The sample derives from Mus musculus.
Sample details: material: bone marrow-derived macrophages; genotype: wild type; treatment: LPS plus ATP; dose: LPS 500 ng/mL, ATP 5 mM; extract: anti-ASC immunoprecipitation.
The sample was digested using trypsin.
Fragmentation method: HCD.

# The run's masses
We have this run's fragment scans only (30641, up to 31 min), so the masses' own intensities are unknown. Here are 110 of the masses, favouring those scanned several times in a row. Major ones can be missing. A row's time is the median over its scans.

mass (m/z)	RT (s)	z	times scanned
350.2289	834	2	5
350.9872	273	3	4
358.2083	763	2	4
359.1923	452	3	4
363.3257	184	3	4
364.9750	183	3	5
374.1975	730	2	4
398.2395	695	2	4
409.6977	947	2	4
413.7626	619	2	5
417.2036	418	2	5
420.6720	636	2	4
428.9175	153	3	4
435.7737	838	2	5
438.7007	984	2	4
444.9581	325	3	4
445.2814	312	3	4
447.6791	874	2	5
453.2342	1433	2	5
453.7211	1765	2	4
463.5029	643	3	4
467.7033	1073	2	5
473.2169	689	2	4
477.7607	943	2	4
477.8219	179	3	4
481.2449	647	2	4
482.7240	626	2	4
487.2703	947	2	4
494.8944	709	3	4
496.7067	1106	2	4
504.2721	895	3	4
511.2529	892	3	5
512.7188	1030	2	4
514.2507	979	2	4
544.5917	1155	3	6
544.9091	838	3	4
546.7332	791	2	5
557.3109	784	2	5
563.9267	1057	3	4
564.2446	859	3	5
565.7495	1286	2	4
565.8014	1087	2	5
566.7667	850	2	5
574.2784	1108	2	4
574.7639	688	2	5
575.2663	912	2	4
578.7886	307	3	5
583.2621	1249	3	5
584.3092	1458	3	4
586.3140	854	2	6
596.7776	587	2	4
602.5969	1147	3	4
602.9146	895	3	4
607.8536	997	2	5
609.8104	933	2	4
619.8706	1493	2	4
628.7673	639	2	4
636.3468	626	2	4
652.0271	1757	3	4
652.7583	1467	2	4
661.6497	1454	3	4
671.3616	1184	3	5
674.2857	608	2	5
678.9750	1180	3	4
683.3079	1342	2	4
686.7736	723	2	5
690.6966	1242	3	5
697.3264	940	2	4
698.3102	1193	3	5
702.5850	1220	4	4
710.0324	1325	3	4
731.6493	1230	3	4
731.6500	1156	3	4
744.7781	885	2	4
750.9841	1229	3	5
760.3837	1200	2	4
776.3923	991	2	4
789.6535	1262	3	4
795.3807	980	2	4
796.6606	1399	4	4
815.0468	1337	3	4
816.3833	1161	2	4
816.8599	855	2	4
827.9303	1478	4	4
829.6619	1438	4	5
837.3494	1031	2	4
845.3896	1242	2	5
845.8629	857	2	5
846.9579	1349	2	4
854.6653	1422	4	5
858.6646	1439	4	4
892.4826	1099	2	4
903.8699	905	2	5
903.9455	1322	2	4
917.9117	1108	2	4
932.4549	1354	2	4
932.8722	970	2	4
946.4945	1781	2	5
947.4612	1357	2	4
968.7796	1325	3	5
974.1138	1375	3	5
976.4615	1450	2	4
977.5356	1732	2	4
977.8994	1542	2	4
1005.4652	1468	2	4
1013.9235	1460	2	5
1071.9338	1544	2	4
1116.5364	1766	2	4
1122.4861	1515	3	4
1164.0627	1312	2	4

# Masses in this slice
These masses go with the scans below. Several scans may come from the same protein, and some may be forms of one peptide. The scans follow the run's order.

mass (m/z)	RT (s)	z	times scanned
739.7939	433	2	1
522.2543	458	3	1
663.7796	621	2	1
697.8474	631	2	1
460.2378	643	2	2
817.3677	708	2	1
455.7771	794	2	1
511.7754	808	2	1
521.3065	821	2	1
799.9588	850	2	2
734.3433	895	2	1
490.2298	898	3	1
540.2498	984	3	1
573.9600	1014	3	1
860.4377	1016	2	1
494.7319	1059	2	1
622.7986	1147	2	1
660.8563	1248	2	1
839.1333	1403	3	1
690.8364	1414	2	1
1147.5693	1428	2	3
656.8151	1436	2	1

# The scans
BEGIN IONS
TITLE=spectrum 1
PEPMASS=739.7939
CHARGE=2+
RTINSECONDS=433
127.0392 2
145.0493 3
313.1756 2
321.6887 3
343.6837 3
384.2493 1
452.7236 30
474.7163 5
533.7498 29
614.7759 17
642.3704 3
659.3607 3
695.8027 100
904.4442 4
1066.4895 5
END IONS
Assignment: no confident match

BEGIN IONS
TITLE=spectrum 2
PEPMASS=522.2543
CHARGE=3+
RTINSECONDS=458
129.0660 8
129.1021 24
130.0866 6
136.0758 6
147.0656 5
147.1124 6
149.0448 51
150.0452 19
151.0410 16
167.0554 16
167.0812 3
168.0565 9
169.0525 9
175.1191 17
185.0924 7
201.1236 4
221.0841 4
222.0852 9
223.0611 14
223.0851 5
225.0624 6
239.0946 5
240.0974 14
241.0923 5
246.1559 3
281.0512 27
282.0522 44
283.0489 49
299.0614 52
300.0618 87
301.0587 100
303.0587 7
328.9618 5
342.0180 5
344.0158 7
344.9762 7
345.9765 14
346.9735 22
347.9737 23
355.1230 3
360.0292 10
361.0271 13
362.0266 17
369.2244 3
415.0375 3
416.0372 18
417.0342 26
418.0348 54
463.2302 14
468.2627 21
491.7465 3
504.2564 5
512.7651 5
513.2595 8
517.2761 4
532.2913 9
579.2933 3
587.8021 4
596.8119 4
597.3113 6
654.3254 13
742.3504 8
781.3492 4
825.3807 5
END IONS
Assignment: EQDEQGPQQRPPR
Confidence: 90%
Peak labels: 468.2627 (y8^2+), 175.1191 (y1), 240.0974 (b2-H2O), 654.3254 (y11^2+), 532.2913 (y9^2+), 587.8021 (y10-H2O^2+), 596.8119 (y10^2+), 369.2244 (y3), 355.1230 (b3-H2O)

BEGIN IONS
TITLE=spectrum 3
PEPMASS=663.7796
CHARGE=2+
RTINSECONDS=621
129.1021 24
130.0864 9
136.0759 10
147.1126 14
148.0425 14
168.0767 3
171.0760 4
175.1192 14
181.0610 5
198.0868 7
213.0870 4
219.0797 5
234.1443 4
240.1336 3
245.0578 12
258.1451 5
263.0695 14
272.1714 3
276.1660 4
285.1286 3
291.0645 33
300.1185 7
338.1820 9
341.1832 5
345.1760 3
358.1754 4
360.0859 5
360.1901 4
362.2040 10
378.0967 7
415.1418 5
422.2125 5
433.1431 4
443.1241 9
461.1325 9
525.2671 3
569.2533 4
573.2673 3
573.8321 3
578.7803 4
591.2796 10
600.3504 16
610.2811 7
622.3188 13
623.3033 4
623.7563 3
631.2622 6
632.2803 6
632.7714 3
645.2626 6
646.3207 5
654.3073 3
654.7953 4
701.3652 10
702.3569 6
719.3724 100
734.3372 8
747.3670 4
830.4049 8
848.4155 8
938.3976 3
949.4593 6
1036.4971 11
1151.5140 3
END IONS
Assignment: [+27.9949]-M[+15.9949]DSTEPPYSQK
Confidence: 90%
Peak labels: 719.3724 (y6), 291.0645 (b2), 129.1021 (y1-H2O), 147.1126 (y1), 263.0695 (a2), 148.0425 (a1), 622.3188 (y5), 1036.4971 (y9), 701.3652 (y6-H2O), 136.0759 (immonium Y), 362.2040 (y3), 461.1325 (b4-H2O), 130.0864 (y1-NH3), 848.4155 (y7), 830.4049 (y7-H2O), 378.0967 (b3), 949.4593 (y8), 258.1451 (y2-NH3), 360.0859 (b3-H2O), 358.1754 (int PPY), 360.1901 (y6^2+), 525.2671 (y4), 1151.5140 (y10), 573.2673 (int PPYSQ), 345.1760 (y3-NH3)

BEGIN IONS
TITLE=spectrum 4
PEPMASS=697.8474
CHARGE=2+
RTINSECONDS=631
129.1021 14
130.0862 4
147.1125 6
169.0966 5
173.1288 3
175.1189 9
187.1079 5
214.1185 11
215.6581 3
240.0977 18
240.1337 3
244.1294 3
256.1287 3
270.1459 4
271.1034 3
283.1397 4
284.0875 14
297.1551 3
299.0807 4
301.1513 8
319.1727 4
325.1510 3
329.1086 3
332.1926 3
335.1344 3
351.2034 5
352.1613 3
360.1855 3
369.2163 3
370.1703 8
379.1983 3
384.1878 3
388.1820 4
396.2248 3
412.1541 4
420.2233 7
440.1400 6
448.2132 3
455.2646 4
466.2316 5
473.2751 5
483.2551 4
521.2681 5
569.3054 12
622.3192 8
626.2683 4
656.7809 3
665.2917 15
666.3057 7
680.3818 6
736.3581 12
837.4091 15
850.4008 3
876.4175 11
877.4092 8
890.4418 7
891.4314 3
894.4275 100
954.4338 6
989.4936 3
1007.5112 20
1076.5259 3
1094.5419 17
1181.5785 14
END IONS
Assignment: GGVSSIGTNTTTGSR
Confidence: 99%
Peak labels: 894.4275 (y9), 1007.5112 (y10), 1094.5419 (y11), 837.4091 (y8), 1181.5785 (y12), 736.3581 (y7), 876.4175 (y9-H2O), 214.1185 (b3), 175.1189 (y1), 622.3192 (y6), 301.1513 (b4), 370.1703 (b5-H2O), 877.4092 (y9-NH3), 420.2233 (y4), 521.2681 (y5), 187.1079 (int VS), 169.0966 (int VS-H2O), 283.1397 (b4-H2O), 319.1727 (y3), 388.1820 (b5), 483.2551 (b6-H2O), 1076.5259 (b12), 360.1855 (a5), 244.1294 (int GVS), 989.4936 (y10-H2O)

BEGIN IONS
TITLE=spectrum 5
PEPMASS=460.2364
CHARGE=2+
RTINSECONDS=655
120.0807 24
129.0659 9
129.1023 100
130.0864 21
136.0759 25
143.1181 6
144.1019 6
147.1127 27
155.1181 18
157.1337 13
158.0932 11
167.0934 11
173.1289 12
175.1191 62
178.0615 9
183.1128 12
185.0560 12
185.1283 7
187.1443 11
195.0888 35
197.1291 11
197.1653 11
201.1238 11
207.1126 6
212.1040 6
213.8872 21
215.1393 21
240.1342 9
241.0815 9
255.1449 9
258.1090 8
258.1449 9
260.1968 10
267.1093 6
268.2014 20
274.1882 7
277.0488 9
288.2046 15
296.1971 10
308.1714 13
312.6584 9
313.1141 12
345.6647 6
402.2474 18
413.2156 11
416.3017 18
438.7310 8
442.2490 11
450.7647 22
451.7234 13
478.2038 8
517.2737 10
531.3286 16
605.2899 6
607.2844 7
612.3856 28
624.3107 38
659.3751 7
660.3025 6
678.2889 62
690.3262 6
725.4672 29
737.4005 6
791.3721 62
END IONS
Assignment: KLC[+58.0055]DNLR
Confidence: 90%
Peak labels: 791.3721 (y6), 678.2889 (y5), 175.1191 (y1), 402.2474 (y3), 288.2046 (y2), 451.7234 (precursor-NH3^2+), 158.0932 (y1-NH3), 517.2737 (y4)

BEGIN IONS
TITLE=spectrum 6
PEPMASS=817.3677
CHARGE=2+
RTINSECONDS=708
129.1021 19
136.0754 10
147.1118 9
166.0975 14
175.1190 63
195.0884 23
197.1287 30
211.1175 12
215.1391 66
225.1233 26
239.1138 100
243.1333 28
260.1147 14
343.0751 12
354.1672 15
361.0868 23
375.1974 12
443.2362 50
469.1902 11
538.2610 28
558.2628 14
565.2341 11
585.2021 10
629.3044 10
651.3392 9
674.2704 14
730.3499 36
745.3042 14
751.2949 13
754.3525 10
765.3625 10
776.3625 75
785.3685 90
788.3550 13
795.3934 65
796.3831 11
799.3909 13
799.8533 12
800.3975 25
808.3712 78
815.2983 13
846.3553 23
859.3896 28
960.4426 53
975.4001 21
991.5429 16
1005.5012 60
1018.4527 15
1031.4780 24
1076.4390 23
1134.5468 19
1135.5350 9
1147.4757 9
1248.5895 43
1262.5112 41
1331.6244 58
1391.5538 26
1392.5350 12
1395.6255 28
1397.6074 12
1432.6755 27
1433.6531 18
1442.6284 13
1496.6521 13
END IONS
Assignment: HTM[+15.9949]NEGEPAIYAER
Confidence: 99%
Peak labels: 239.1138 (b2), 785.3685 (precursor-CH4SO^2+), 808.3712 (precursor-H2O^2+), 175.1190 (y1), 1005.5012 (y9), 1331.6244 (y12-CH4SO), 1248.5895 (y11), 1395.6255 (y12), 538.2610 (y4), 1432.6755 (y13-CH4SO), 1134.5468 (y10), 815.2983 (b7), 1496.6521 (y13), 751.2949 (b7-CH4SO), 211.1175 (a2), 375.1974 (y3), 565.2341 (b5-CH4SO), 136.0754 (immonium Y), 651.3392 (y5)

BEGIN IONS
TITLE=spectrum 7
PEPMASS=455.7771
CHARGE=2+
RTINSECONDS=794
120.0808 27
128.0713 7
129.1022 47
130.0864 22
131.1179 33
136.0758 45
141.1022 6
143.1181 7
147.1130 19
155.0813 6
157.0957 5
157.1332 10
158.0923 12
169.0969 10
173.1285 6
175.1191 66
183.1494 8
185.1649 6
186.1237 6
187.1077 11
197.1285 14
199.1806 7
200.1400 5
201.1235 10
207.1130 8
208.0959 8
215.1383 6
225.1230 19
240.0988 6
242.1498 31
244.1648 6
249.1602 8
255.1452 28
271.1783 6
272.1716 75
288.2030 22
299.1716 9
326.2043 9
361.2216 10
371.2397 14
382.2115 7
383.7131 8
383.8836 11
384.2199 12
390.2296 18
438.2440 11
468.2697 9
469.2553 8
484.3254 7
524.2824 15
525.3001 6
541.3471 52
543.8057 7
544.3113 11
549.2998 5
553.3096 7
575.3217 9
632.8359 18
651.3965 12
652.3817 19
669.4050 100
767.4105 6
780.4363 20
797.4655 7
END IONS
Assignment: LQQGLVPR
Confidence: 99%
Peak labels: 669.4050 (y6), 272.1716 (y2), 175.1191 (y1), 541.3471 (y5), 242.1498 (b2), 255.1452 (y2-NH3), 780.4363 (y7-NH3), 225.1230 (b2-NH3), 652.3817 (y6-NH3), 197.1285 (int VP), 371.2397 (y3), 158.0923 (y1-NH3), 299.1716 (int QGL), 797.4655 (y7), 484.3254 (y4), 271.1783 (y5^2+)

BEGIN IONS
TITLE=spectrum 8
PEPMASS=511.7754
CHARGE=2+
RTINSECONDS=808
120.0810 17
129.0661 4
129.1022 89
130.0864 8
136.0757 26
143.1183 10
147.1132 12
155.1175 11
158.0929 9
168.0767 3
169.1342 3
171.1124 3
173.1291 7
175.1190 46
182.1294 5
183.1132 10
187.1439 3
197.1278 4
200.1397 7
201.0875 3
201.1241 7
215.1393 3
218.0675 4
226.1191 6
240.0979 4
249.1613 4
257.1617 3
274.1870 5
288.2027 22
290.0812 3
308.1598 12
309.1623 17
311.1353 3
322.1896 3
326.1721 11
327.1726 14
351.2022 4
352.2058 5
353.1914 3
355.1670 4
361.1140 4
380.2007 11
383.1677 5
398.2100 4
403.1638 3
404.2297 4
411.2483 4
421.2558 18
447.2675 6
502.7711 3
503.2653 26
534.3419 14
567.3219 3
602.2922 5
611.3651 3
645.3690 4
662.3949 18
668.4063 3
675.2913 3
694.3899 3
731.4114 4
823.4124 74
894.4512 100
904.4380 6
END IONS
Assignment: KAC[+58.0055]QIFVR
Confidence: 90%
Peak labels: 894.4512 (y7), 823.4124 (y6), 175.1190 (y1), 503.2653 (precursor-NH3^2+), 421.2558 (y3), 662.3949 (y5), 120.0810 (immonium F), 534.3419 (y4), 183.1132 (b2-NH3), 158.0929 (y1-NH3), 200.1397 (b2), 274.1870 (y2), 182.1294 (b2-H2O), 602.2922 (b5), 404.2297 (y3-NH3), 645.3690 (y5-NH3), 257.1617 (y2-NH3), 403.1638 (int C[+58.0055]QI), 290.0812 (int C[+58.0055]Q), 502.7711 (precursor-H2O^2+)

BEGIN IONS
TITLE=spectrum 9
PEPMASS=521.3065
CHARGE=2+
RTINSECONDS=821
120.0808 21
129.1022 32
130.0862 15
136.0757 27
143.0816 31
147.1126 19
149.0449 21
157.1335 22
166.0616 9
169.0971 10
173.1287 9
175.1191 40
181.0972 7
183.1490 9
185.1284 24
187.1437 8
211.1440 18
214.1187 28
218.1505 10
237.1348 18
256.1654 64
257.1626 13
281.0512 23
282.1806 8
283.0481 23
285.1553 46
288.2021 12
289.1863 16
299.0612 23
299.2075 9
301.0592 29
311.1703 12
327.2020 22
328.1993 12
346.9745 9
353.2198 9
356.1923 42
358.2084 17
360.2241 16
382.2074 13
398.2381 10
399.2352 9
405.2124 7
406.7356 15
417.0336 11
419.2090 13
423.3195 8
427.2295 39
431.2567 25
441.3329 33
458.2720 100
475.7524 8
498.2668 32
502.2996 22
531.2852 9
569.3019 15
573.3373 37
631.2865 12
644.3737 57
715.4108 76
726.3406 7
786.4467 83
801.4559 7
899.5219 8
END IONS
Assignment: AAIAAAAAAAAAK
Confidence: 99%
Peak labels: 786.4467 (y10), 715.4108 (y9), 256.1654 (b3), 644.3737 (y8), 285.1553 (int AAAA), 573.3373 (y7), 129.1022 (y1-H2O), 143.0816 (b2), 214.1187 (int AAA), 431.2567 (y5), 327.2020 (b4), 502.2996 (y6), 147.1126 (y1), 358.2084 (y9^2+), 289.1863 (y3), 360.2241 (y4), 130.0862 (y1-NH3), 398.2381 (b5), 218.1505 (y2), 299.2075 (a4), 899.5219 (y11)

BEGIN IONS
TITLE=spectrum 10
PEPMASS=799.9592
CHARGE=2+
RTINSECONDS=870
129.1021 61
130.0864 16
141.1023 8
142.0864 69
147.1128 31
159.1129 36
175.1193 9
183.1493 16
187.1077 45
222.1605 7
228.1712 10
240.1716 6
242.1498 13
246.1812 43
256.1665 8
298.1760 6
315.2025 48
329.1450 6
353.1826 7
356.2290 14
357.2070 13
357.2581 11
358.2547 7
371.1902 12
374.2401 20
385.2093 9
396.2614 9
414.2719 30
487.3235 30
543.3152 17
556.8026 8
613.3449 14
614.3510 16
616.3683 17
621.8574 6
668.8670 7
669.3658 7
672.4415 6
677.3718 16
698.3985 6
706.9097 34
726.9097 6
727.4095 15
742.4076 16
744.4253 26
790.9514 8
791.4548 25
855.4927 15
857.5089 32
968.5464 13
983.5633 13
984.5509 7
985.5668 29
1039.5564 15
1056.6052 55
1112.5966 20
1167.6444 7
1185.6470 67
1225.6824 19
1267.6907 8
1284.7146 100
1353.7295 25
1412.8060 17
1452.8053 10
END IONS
Assignment: LSQVDAKLQEIVAGK
Confidence: 40%
Competing matches: LSQVDAKLQEVIAGK, 35%
Peak labels, taking the likeliest candidate: 129.1021 (y1-H2O), 187.1077 (y2-NH3), 857.5089 (y8), 147.1128 (y1), 487.3235 (y5), 744.4253 (y7), 791.4548 (precursor-NH3^2+), 1112.5966 (b10), 374.2401 (y4), 1225.6824 (b11), 616.3683 (y6), 742.4076 (b7), 130.0864 (y1-NH3), 855.4927 (b8), 613.3449 (b11^2+), 356.2290 (y4-H2O), 983.5633 (b9), 371.1902 (int LQE), 1452.8053 (b14), 790.9514 (precursor-H2O^2+), 556.8026 (b10^2+), 353.1826 (int LQE-H2O), 698.3985 (b13^2+), 726.9097 (b14^2+)

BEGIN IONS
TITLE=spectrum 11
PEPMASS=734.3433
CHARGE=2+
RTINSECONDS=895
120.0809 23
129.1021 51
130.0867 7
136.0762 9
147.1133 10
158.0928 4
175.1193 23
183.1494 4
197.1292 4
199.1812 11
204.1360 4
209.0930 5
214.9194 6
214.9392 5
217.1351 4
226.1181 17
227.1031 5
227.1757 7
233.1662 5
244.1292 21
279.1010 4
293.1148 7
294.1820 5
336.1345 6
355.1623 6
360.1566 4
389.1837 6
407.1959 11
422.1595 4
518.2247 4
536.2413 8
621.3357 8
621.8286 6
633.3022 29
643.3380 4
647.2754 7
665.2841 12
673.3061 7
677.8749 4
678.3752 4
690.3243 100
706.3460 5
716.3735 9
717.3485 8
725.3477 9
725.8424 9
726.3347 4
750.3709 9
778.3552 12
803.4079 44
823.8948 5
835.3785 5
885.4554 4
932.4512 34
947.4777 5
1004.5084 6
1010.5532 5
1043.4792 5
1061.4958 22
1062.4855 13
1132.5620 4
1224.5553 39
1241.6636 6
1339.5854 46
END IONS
Assignment: KDYEEIGPSIC[+58.0055]R
Confidence: 90%
Peak labels: 690.3243 (y6), 1339.5854 (y11), 803.4079 (y7), 1224.5553 (y10), 932.4512 (b8), 633.3022 (y5), 175.1193 (y1), 1061.4958 (y9), 244.1292 (b2), 226.1181 (b2-H2O), 778.3552 (b6), 665.2841 (b5), 407.1959 (b3), 750.3709 (a6), 725.8424 (precursor-NH3^2+), 136.0762 (immonium Y), 725.3477 (precursor-H2O^2+), 536.2413 (b4), 293.1148 (int YE), 673.3061 (y6-NH3), 389.1837 (b3-H2O), 336.1345 (y2), 227.1031 (b2-NH3), 1043.4792 (y9-H2O), 835.3785 (b7), 422.1595 (int YEE), 518.2247 (b4-H2O), 158.0928 (y1-NH3), 1132.5620 (b10)

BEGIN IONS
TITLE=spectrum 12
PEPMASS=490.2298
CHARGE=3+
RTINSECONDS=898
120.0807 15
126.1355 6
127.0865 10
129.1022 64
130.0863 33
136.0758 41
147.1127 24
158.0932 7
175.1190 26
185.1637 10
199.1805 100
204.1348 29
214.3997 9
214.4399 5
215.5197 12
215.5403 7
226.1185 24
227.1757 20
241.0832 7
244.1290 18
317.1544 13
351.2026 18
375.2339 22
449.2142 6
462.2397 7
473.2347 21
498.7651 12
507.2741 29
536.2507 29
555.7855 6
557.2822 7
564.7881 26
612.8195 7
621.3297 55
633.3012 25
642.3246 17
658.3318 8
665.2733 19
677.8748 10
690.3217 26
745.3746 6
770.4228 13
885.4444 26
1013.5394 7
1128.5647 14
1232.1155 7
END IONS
Assignment: KDYEEIGPSIC[+58.0055]R as its M+1 isotope
Confidence: 90%
Peak labels: 136.0758 (immonium Y), 536.2507 (y4), 690.3217 (y6), 175.1190 (y1), 633.3012 (y5), 226.1185 (b2-H2O), 665.2733 (b5), 244.1290 (b2), 317.1544 (y5^2+), 158.0932 (y1-NH3), 449.2142 (y3)

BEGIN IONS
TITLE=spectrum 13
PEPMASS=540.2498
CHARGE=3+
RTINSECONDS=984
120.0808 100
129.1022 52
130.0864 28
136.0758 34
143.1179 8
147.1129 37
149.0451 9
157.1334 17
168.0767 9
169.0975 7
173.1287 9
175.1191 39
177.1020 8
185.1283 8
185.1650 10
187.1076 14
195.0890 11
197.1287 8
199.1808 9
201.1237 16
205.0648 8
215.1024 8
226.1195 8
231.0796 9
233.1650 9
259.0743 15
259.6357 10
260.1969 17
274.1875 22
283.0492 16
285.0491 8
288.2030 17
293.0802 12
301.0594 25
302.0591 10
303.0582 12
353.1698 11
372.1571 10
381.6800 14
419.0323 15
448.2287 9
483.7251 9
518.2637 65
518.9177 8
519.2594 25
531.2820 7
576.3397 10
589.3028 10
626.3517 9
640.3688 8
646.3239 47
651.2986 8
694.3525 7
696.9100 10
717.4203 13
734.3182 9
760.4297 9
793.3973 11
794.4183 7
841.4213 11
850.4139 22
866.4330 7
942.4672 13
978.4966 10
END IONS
Assignment: M[+15.9949]GLGHEQGFGAPC[+58.0055]LK
Confidence: 90%
Peak labels: 120.0808 (immonium F), 518.2637 (y4), 129.1022 (y1-H2O), 646.3239 (y6), 147.1129 (y1), 130.0864 (y1-NH3), 850.4139 (y8), 260.1969 (y2), 793.3973 (y7), 372.1571 (int PC[+58.0055]L), 589.3028 (y5), 259.6357 (y4^2+), 448.2287 (b5-CH4SO), 205.0648 (b2), 518.9177 (precursor-CH4SO^3+), 651.2986 (y12^2+), 226.1195 (int GAP)

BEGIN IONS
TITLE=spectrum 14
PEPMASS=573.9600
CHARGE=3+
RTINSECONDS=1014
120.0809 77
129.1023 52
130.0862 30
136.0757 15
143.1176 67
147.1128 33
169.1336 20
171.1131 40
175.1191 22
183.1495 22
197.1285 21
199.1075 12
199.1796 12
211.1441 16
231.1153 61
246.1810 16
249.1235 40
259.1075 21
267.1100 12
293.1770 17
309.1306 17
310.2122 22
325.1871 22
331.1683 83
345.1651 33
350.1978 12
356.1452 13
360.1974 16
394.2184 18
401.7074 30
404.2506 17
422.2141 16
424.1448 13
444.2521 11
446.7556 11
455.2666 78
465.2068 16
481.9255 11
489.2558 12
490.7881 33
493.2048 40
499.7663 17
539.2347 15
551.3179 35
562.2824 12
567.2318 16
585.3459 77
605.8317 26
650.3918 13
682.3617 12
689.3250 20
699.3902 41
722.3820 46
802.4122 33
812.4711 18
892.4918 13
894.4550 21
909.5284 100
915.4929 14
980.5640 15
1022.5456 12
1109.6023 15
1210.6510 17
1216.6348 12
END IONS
Assignment: EFGGGHIKDEVFGTVK
Confidence: 99%
Peak labels: 120.0809 (immonium F), 129.1023 (y1-H2O), 722.3820 (y14^2+), 249.1235 (a2), 551.3179 (y5), 147.1128 (y1), 130.0862 (y1-NH3), 894.4550 (y8), 259.1075 (b2-H2O), 404.2506 (y4), 309.1306 (int GGGH), 567.2318 (b6-H2O), 246.1810 (y2), 650.3918 (y6), 1022.5456 (y9), 481.9255 (y14^3+)
Likely interfering peptide: VAPEEHPVLLTEAPLNPKANR (4+), giving 171.1131 (b2), 175.1191 (y1), 360.1974 (y3), 585.3459 (y5), 699.3902 (y6), 812.4711 (y7), 909.5284 (y8), 980.5640 (y9), 1109.6023 (y10), 1210.6510 (y11)

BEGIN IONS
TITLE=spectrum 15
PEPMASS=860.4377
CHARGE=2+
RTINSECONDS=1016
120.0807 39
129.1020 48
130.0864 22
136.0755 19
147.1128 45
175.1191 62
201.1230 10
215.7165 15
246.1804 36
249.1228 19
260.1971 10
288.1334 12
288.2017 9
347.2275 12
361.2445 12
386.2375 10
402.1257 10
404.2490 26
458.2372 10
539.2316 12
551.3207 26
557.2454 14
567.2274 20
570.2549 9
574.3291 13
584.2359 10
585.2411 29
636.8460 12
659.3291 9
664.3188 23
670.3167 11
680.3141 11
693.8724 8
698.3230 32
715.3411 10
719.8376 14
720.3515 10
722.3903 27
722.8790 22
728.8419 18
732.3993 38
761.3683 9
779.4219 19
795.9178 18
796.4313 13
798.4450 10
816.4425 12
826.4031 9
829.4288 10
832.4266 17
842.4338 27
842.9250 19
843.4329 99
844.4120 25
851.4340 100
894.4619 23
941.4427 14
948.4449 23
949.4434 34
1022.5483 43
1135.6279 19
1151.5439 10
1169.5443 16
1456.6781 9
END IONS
The same neutral mass as scan 14, at another charge and at about the same time. Recurring here: that scan's y1, y2, y4, y5, y8, y9 and y14^2+.
Assignment: EFGGGHIKDEVFGTVK
Confidence: 99%
Peak labels: 851.4340 (precursor-H2O^2+), 129.1020 (y1-H2O), 147.1128 (y1), 1022.5483 (y9), 120.0807 (immonium F), 246.1804 (y2), 698.3230 (b7), 585.2411 (b6), 722.3903 (y14^2+), 551.3207 (y5), 404.2490 (y4), 894.4619 (y8), 130.0864 (y1-NH3), 567.2274 (b6-H2O), 1135.6279 (y10), 779.4219 (y7), 249.1228 (a2), 728.8419 (b14-H2O^2+), 795.9178 (y15^2+), 1169.5443 (b11), 557.2454 (a6), 941.4427 (b9), 347.2275 (y3), 636.8460 (y11^2+), 680.3141 (b7-H2O), 1151.5439 (b11-H2O), 201.1230 (int TV), 386.2375 (y4-H2O), 1456.6781 (b14-H2O), 693.8724 (y13^2+)

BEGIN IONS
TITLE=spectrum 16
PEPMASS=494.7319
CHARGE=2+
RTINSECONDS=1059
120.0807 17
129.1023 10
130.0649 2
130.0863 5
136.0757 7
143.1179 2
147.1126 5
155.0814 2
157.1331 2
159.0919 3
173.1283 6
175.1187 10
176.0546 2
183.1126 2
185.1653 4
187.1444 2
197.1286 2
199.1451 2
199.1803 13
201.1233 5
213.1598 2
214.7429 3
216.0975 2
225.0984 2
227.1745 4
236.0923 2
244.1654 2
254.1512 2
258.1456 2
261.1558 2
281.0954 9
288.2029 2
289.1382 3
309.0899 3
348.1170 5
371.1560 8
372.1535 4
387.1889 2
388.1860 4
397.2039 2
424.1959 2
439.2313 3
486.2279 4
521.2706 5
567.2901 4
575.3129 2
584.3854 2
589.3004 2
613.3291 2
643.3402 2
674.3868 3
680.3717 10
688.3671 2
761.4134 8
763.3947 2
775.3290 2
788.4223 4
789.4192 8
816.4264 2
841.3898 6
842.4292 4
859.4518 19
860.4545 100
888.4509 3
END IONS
Assignment: FC[+58.0055]LQYTR
Confidence: 90%
Peak labels: 120.0807 (immonium F), 680.3717 (y5), 175.1187 (y1), 281.0954 (a2), 136.0757 (immonium Y), 841.3898 (y6), 567.2901 (y4), 309.0899 (b2), 439.2313 (y3)

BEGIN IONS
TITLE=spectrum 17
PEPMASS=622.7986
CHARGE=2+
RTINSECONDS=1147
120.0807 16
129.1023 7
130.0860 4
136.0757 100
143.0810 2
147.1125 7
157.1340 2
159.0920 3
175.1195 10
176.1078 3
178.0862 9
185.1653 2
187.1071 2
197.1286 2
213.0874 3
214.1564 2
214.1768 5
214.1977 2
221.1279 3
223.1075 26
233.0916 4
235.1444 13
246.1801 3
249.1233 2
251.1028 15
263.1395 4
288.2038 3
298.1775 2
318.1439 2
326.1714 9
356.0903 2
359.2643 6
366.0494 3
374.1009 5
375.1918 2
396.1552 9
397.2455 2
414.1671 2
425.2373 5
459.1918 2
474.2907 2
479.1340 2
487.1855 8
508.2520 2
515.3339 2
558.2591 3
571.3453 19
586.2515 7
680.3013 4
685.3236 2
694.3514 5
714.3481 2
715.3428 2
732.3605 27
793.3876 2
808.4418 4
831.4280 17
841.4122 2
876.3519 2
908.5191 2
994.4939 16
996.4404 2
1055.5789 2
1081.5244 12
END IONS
Assignment: YSYVC[+58.0055]PDLVK
Confidence: 90%
Peak labels: 136.0757 (immonium Y), 732.3605 (y6), 223.1075 (a2), 571.3453 (y5), 831.4280 (y7), 994.4939 (y8), 251.1028 (b2), 235.1444 (int YV-CO), 1081.5244 (y9), 396.1552 (b3-H2O), 326.1714 (int PDL), 487.1855 (int C[+58.0055]PDL), 147.1125 (y1), 129.1023 (y1-H2O), 359.2643 (y3), 425.2373 (int PDLV), 374.1009 (int C[+58.0055]PD), 233.0916 (b2-H2O), 263.1395 (int YV), 130.0860 (y1-NH3), 246.1801 (y2), 213.0874 (int PD), 414.1671 (b3), 714.3481 (y6-H2O), 715.3428 (y6-NH3), 474.2907 (y4)

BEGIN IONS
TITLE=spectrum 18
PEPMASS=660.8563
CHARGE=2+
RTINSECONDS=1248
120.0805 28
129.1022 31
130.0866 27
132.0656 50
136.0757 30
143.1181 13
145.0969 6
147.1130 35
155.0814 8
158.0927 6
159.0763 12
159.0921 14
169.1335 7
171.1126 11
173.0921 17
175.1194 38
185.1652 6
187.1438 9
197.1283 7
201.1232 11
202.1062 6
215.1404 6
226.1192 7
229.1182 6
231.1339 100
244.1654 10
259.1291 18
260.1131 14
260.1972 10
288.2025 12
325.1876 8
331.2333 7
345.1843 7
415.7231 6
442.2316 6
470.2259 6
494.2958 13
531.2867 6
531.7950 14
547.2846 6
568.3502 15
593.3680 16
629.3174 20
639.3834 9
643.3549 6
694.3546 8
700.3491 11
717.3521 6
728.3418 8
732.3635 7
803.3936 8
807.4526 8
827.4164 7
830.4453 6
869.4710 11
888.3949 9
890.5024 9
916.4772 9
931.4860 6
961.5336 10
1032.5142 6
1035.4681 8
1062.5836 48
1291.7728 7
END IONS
Assignment: unidentified

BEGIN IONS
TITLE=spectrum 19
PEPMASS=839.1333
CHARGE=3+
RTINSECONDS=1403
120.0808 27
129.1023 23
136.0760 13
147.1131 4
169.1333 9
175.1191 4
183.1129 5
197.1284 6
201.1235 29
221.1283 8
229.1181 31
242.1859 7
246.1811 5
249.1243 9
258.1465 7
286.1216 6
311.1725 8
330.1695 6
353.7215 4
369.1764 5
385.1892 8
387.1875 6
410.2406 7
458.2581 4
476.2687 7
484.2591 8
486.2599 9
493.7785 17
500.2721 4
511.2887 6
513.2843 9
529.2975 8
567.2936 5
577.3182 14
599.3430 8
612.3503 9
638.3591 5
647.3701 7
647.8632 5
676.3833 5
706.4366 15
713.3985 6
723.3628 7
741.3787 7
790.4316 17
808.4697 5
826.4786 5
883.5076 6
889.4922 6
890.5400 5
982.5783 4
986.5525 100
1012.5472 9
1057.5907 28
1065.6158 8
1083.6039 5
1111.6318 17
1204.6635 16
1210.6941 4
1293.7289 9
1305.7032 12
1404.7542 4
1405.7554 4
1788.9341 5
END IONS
Assignment: VETGVLKPGMVVTFAPVNVTTEVK
Confidence: 99%
Peak labels: 986.5525 (y9), 229.1181 (b2), 201.1235 (a2), 1057.5907 (y10), 120.0808 (immonium F), 129.1023 (y1-H2O), 493.7785 (y9^2+), 1111.6318 (b11), 790.4316 (y7), 1204.6635 (y11), 577.3182 (y5), 1305.7032 (y12), 169.1333 (int PV-CO), 249.1243 (int TF), 1012.5472 (b10), 486.2599 (b5), 1293.7289 (b13-H2O), 311.1725 (int PVN), 599.3430 (b6), 385.1892 (int PGMV), 221.1283 (int TF-CO), 484.2591 (int PGMVV), 529.2975 (y10^2+), 647.3701 (b13-H2O^2+), 410.2406 (int PVNV), 258.1465 (int TGV), 242.1859 (int LK), 476.2687 (y4), 330.1695 (b3), 387.1875 (b4), 197.1284 (int PV), 889.4922 (y8), 511.2887 (int PVNVT), 286.1216 (int PGM), 246.1811 (y2), 676.3833 (y6), 647.8632 (b13-NH3^2+), 369.1764 (b4-H2O), 1788.9341 (y17), 458.2581 (y4-H2O), 1210.6941 (b12), 1405.7554 (y13 13C), 147.1131 (y1), 1404.7542 (y13)

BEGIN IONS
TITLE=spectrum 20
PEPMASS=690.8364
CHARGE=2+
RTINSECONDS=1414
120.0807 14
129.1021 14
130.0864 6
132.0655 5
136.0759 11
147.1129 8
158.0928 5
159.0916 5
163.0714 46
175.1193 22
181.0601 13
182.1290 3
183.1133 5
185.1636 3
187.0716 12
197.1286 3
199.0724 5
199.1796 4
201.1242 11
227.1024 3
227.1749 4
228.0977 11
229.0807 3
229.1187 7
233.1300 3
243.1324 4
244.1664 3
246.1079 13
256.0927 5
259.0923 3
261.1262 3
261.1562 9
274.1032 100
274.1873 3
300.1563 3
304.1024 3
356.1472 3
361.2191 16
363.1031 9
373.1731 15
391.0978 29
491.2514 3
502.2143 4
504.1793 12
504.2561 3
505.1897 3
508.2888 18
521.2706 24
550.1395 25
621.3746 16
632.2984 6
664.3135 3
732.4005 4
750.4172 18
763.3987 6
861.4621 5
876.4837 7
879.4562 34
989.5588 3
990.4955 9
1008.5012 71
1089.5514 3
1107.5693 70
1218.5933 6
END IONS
Assignment: unassigned

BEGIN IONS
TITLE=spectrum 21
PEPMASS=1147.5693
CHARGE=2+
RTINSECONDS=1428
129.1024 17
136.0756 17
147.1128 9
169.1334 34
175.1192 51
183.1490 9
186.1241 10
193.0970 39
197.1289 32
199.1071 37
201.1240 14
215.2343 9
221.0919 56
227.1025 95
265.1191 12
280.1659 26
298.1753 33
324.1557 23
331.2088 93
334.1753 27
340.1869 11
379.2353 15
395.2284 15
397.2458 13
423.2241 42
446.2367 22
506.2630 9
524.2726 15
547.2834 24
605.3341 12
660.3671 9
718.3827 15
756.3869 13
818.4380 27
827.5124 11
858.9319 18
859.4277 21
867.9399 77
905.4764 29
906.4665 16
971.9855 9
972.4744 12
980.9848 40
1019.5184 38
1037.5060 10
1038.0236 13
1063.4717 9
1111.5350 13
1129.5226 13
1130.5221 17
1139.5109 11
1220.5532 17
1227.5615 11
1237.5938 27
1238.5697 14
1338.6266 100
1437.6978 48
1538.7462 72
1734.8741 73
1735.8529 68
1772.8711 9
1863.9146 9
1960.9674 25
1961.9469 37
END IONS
Assignment: none found

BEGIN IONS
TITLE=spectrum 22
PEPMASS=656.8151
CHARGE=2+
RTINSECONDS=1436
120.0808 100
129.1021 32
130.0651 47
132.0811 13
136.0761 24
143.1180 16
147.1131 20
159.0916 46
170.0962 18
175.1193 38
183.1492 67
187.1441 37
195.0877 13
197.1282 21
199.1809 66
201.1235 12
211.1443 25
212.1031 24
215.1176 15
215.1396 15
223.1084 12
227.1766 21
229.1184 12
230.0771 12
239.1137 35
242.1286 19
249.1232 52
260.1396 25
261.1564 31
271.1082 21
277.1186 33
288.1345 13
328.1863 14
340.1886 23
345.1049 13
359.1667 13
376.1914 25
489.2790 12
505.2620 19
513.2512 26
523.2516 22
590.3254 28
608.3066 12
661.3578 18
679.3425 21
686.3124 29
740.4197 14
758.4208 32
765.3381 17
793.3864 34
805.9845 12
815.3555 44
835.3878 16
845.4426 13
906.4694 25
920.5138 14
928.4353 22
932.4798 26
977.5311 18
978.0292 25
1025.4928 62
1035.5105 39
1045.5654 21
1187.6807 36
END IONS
Assignment: none found

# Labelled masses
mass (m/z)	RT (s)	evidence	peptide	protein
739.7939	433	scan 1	unknown	-
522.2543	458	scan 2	EQDEQGPQQRPPR	Unc93b1
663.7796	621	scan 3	[+27.9949]-M[+15.9949]DSTEPPYSQK	Eef1a1
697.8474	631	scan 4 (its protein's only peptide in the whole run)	GGVSSIGTNTTTGSR	Arid3a (rests on one peptide)
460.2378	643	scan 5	KLC[+58.0055]DNLR	Eif3a
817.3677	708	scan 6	HTM[+15.9949]NEGEPAIYAER	Tes
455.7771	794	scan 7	LQQGLVPR	Unc93b1
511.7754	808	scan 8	KAC[+58.0055]QIFVR	Hnrnpm
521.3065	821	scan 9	AAIAAAAAAAAAK	Rpl14
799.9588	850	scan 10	LSQVDAKLQEIVAGK (only a guess)	-
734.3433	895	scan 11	KDYEEIGPSIC[+58.0055]R	Actr3
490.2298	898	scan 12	KDYEEIGPSIC[+58.0055]R as its M+1 isotope	Actr3
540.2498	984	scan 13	M[+15.9949]GLGHEQGFGAPC[+58.0055]LK	Tes
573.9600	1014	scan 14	EFGGGHIKDEVFGTVK	Twf1
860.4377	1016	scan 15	EFGGGHIKDEVFGTVK	Twf1
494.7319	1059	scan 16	FC[+58.0055]LQYTR	Eif3a
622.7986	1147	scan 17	YSYVC[+58.0055]PDLVK	Actr3
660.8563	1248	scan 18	unknown	-
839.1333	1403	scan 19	VETGVLKPGMVVTFAPVNVTTEVK	Eef1a1
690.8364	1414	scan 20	unknown	-
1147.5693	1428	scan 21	unknown	-
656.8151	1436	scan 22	unknown	-

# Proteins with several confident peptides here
- Scans 2 and 7: 2 peptides of Protein unc-93 homolog B1 (Unc93b1, Q8VCW4). These scans cover residues 198-210 and 518-525 of its 598 residues.
- Scans 3 and 19: 2 peptides of Elongation factor 1-alpha 1 (Eef1a1, P10126). These scans cover residues 155-165 and 267-290 of its 462 residues.
- Scans 5 and 16: 2 peptides of Eukaryotic translation initiation factor 3 subunit A (Eif3a, P23116). These scans cover residues 184-190 and 196-202 of its 1344 residues.
- Scans 6 and 13: 2 peptides of Testin (Tes, Q921W7). These scans cover residues 10-24 and 239-252 of its 419 residues.
- Scans 11, 12 and 17: 2 peptides of Actin-related protein 3 (Actr3, Q99JY9). These scans cover residues 231-240 and 398-409 of its 418 residues.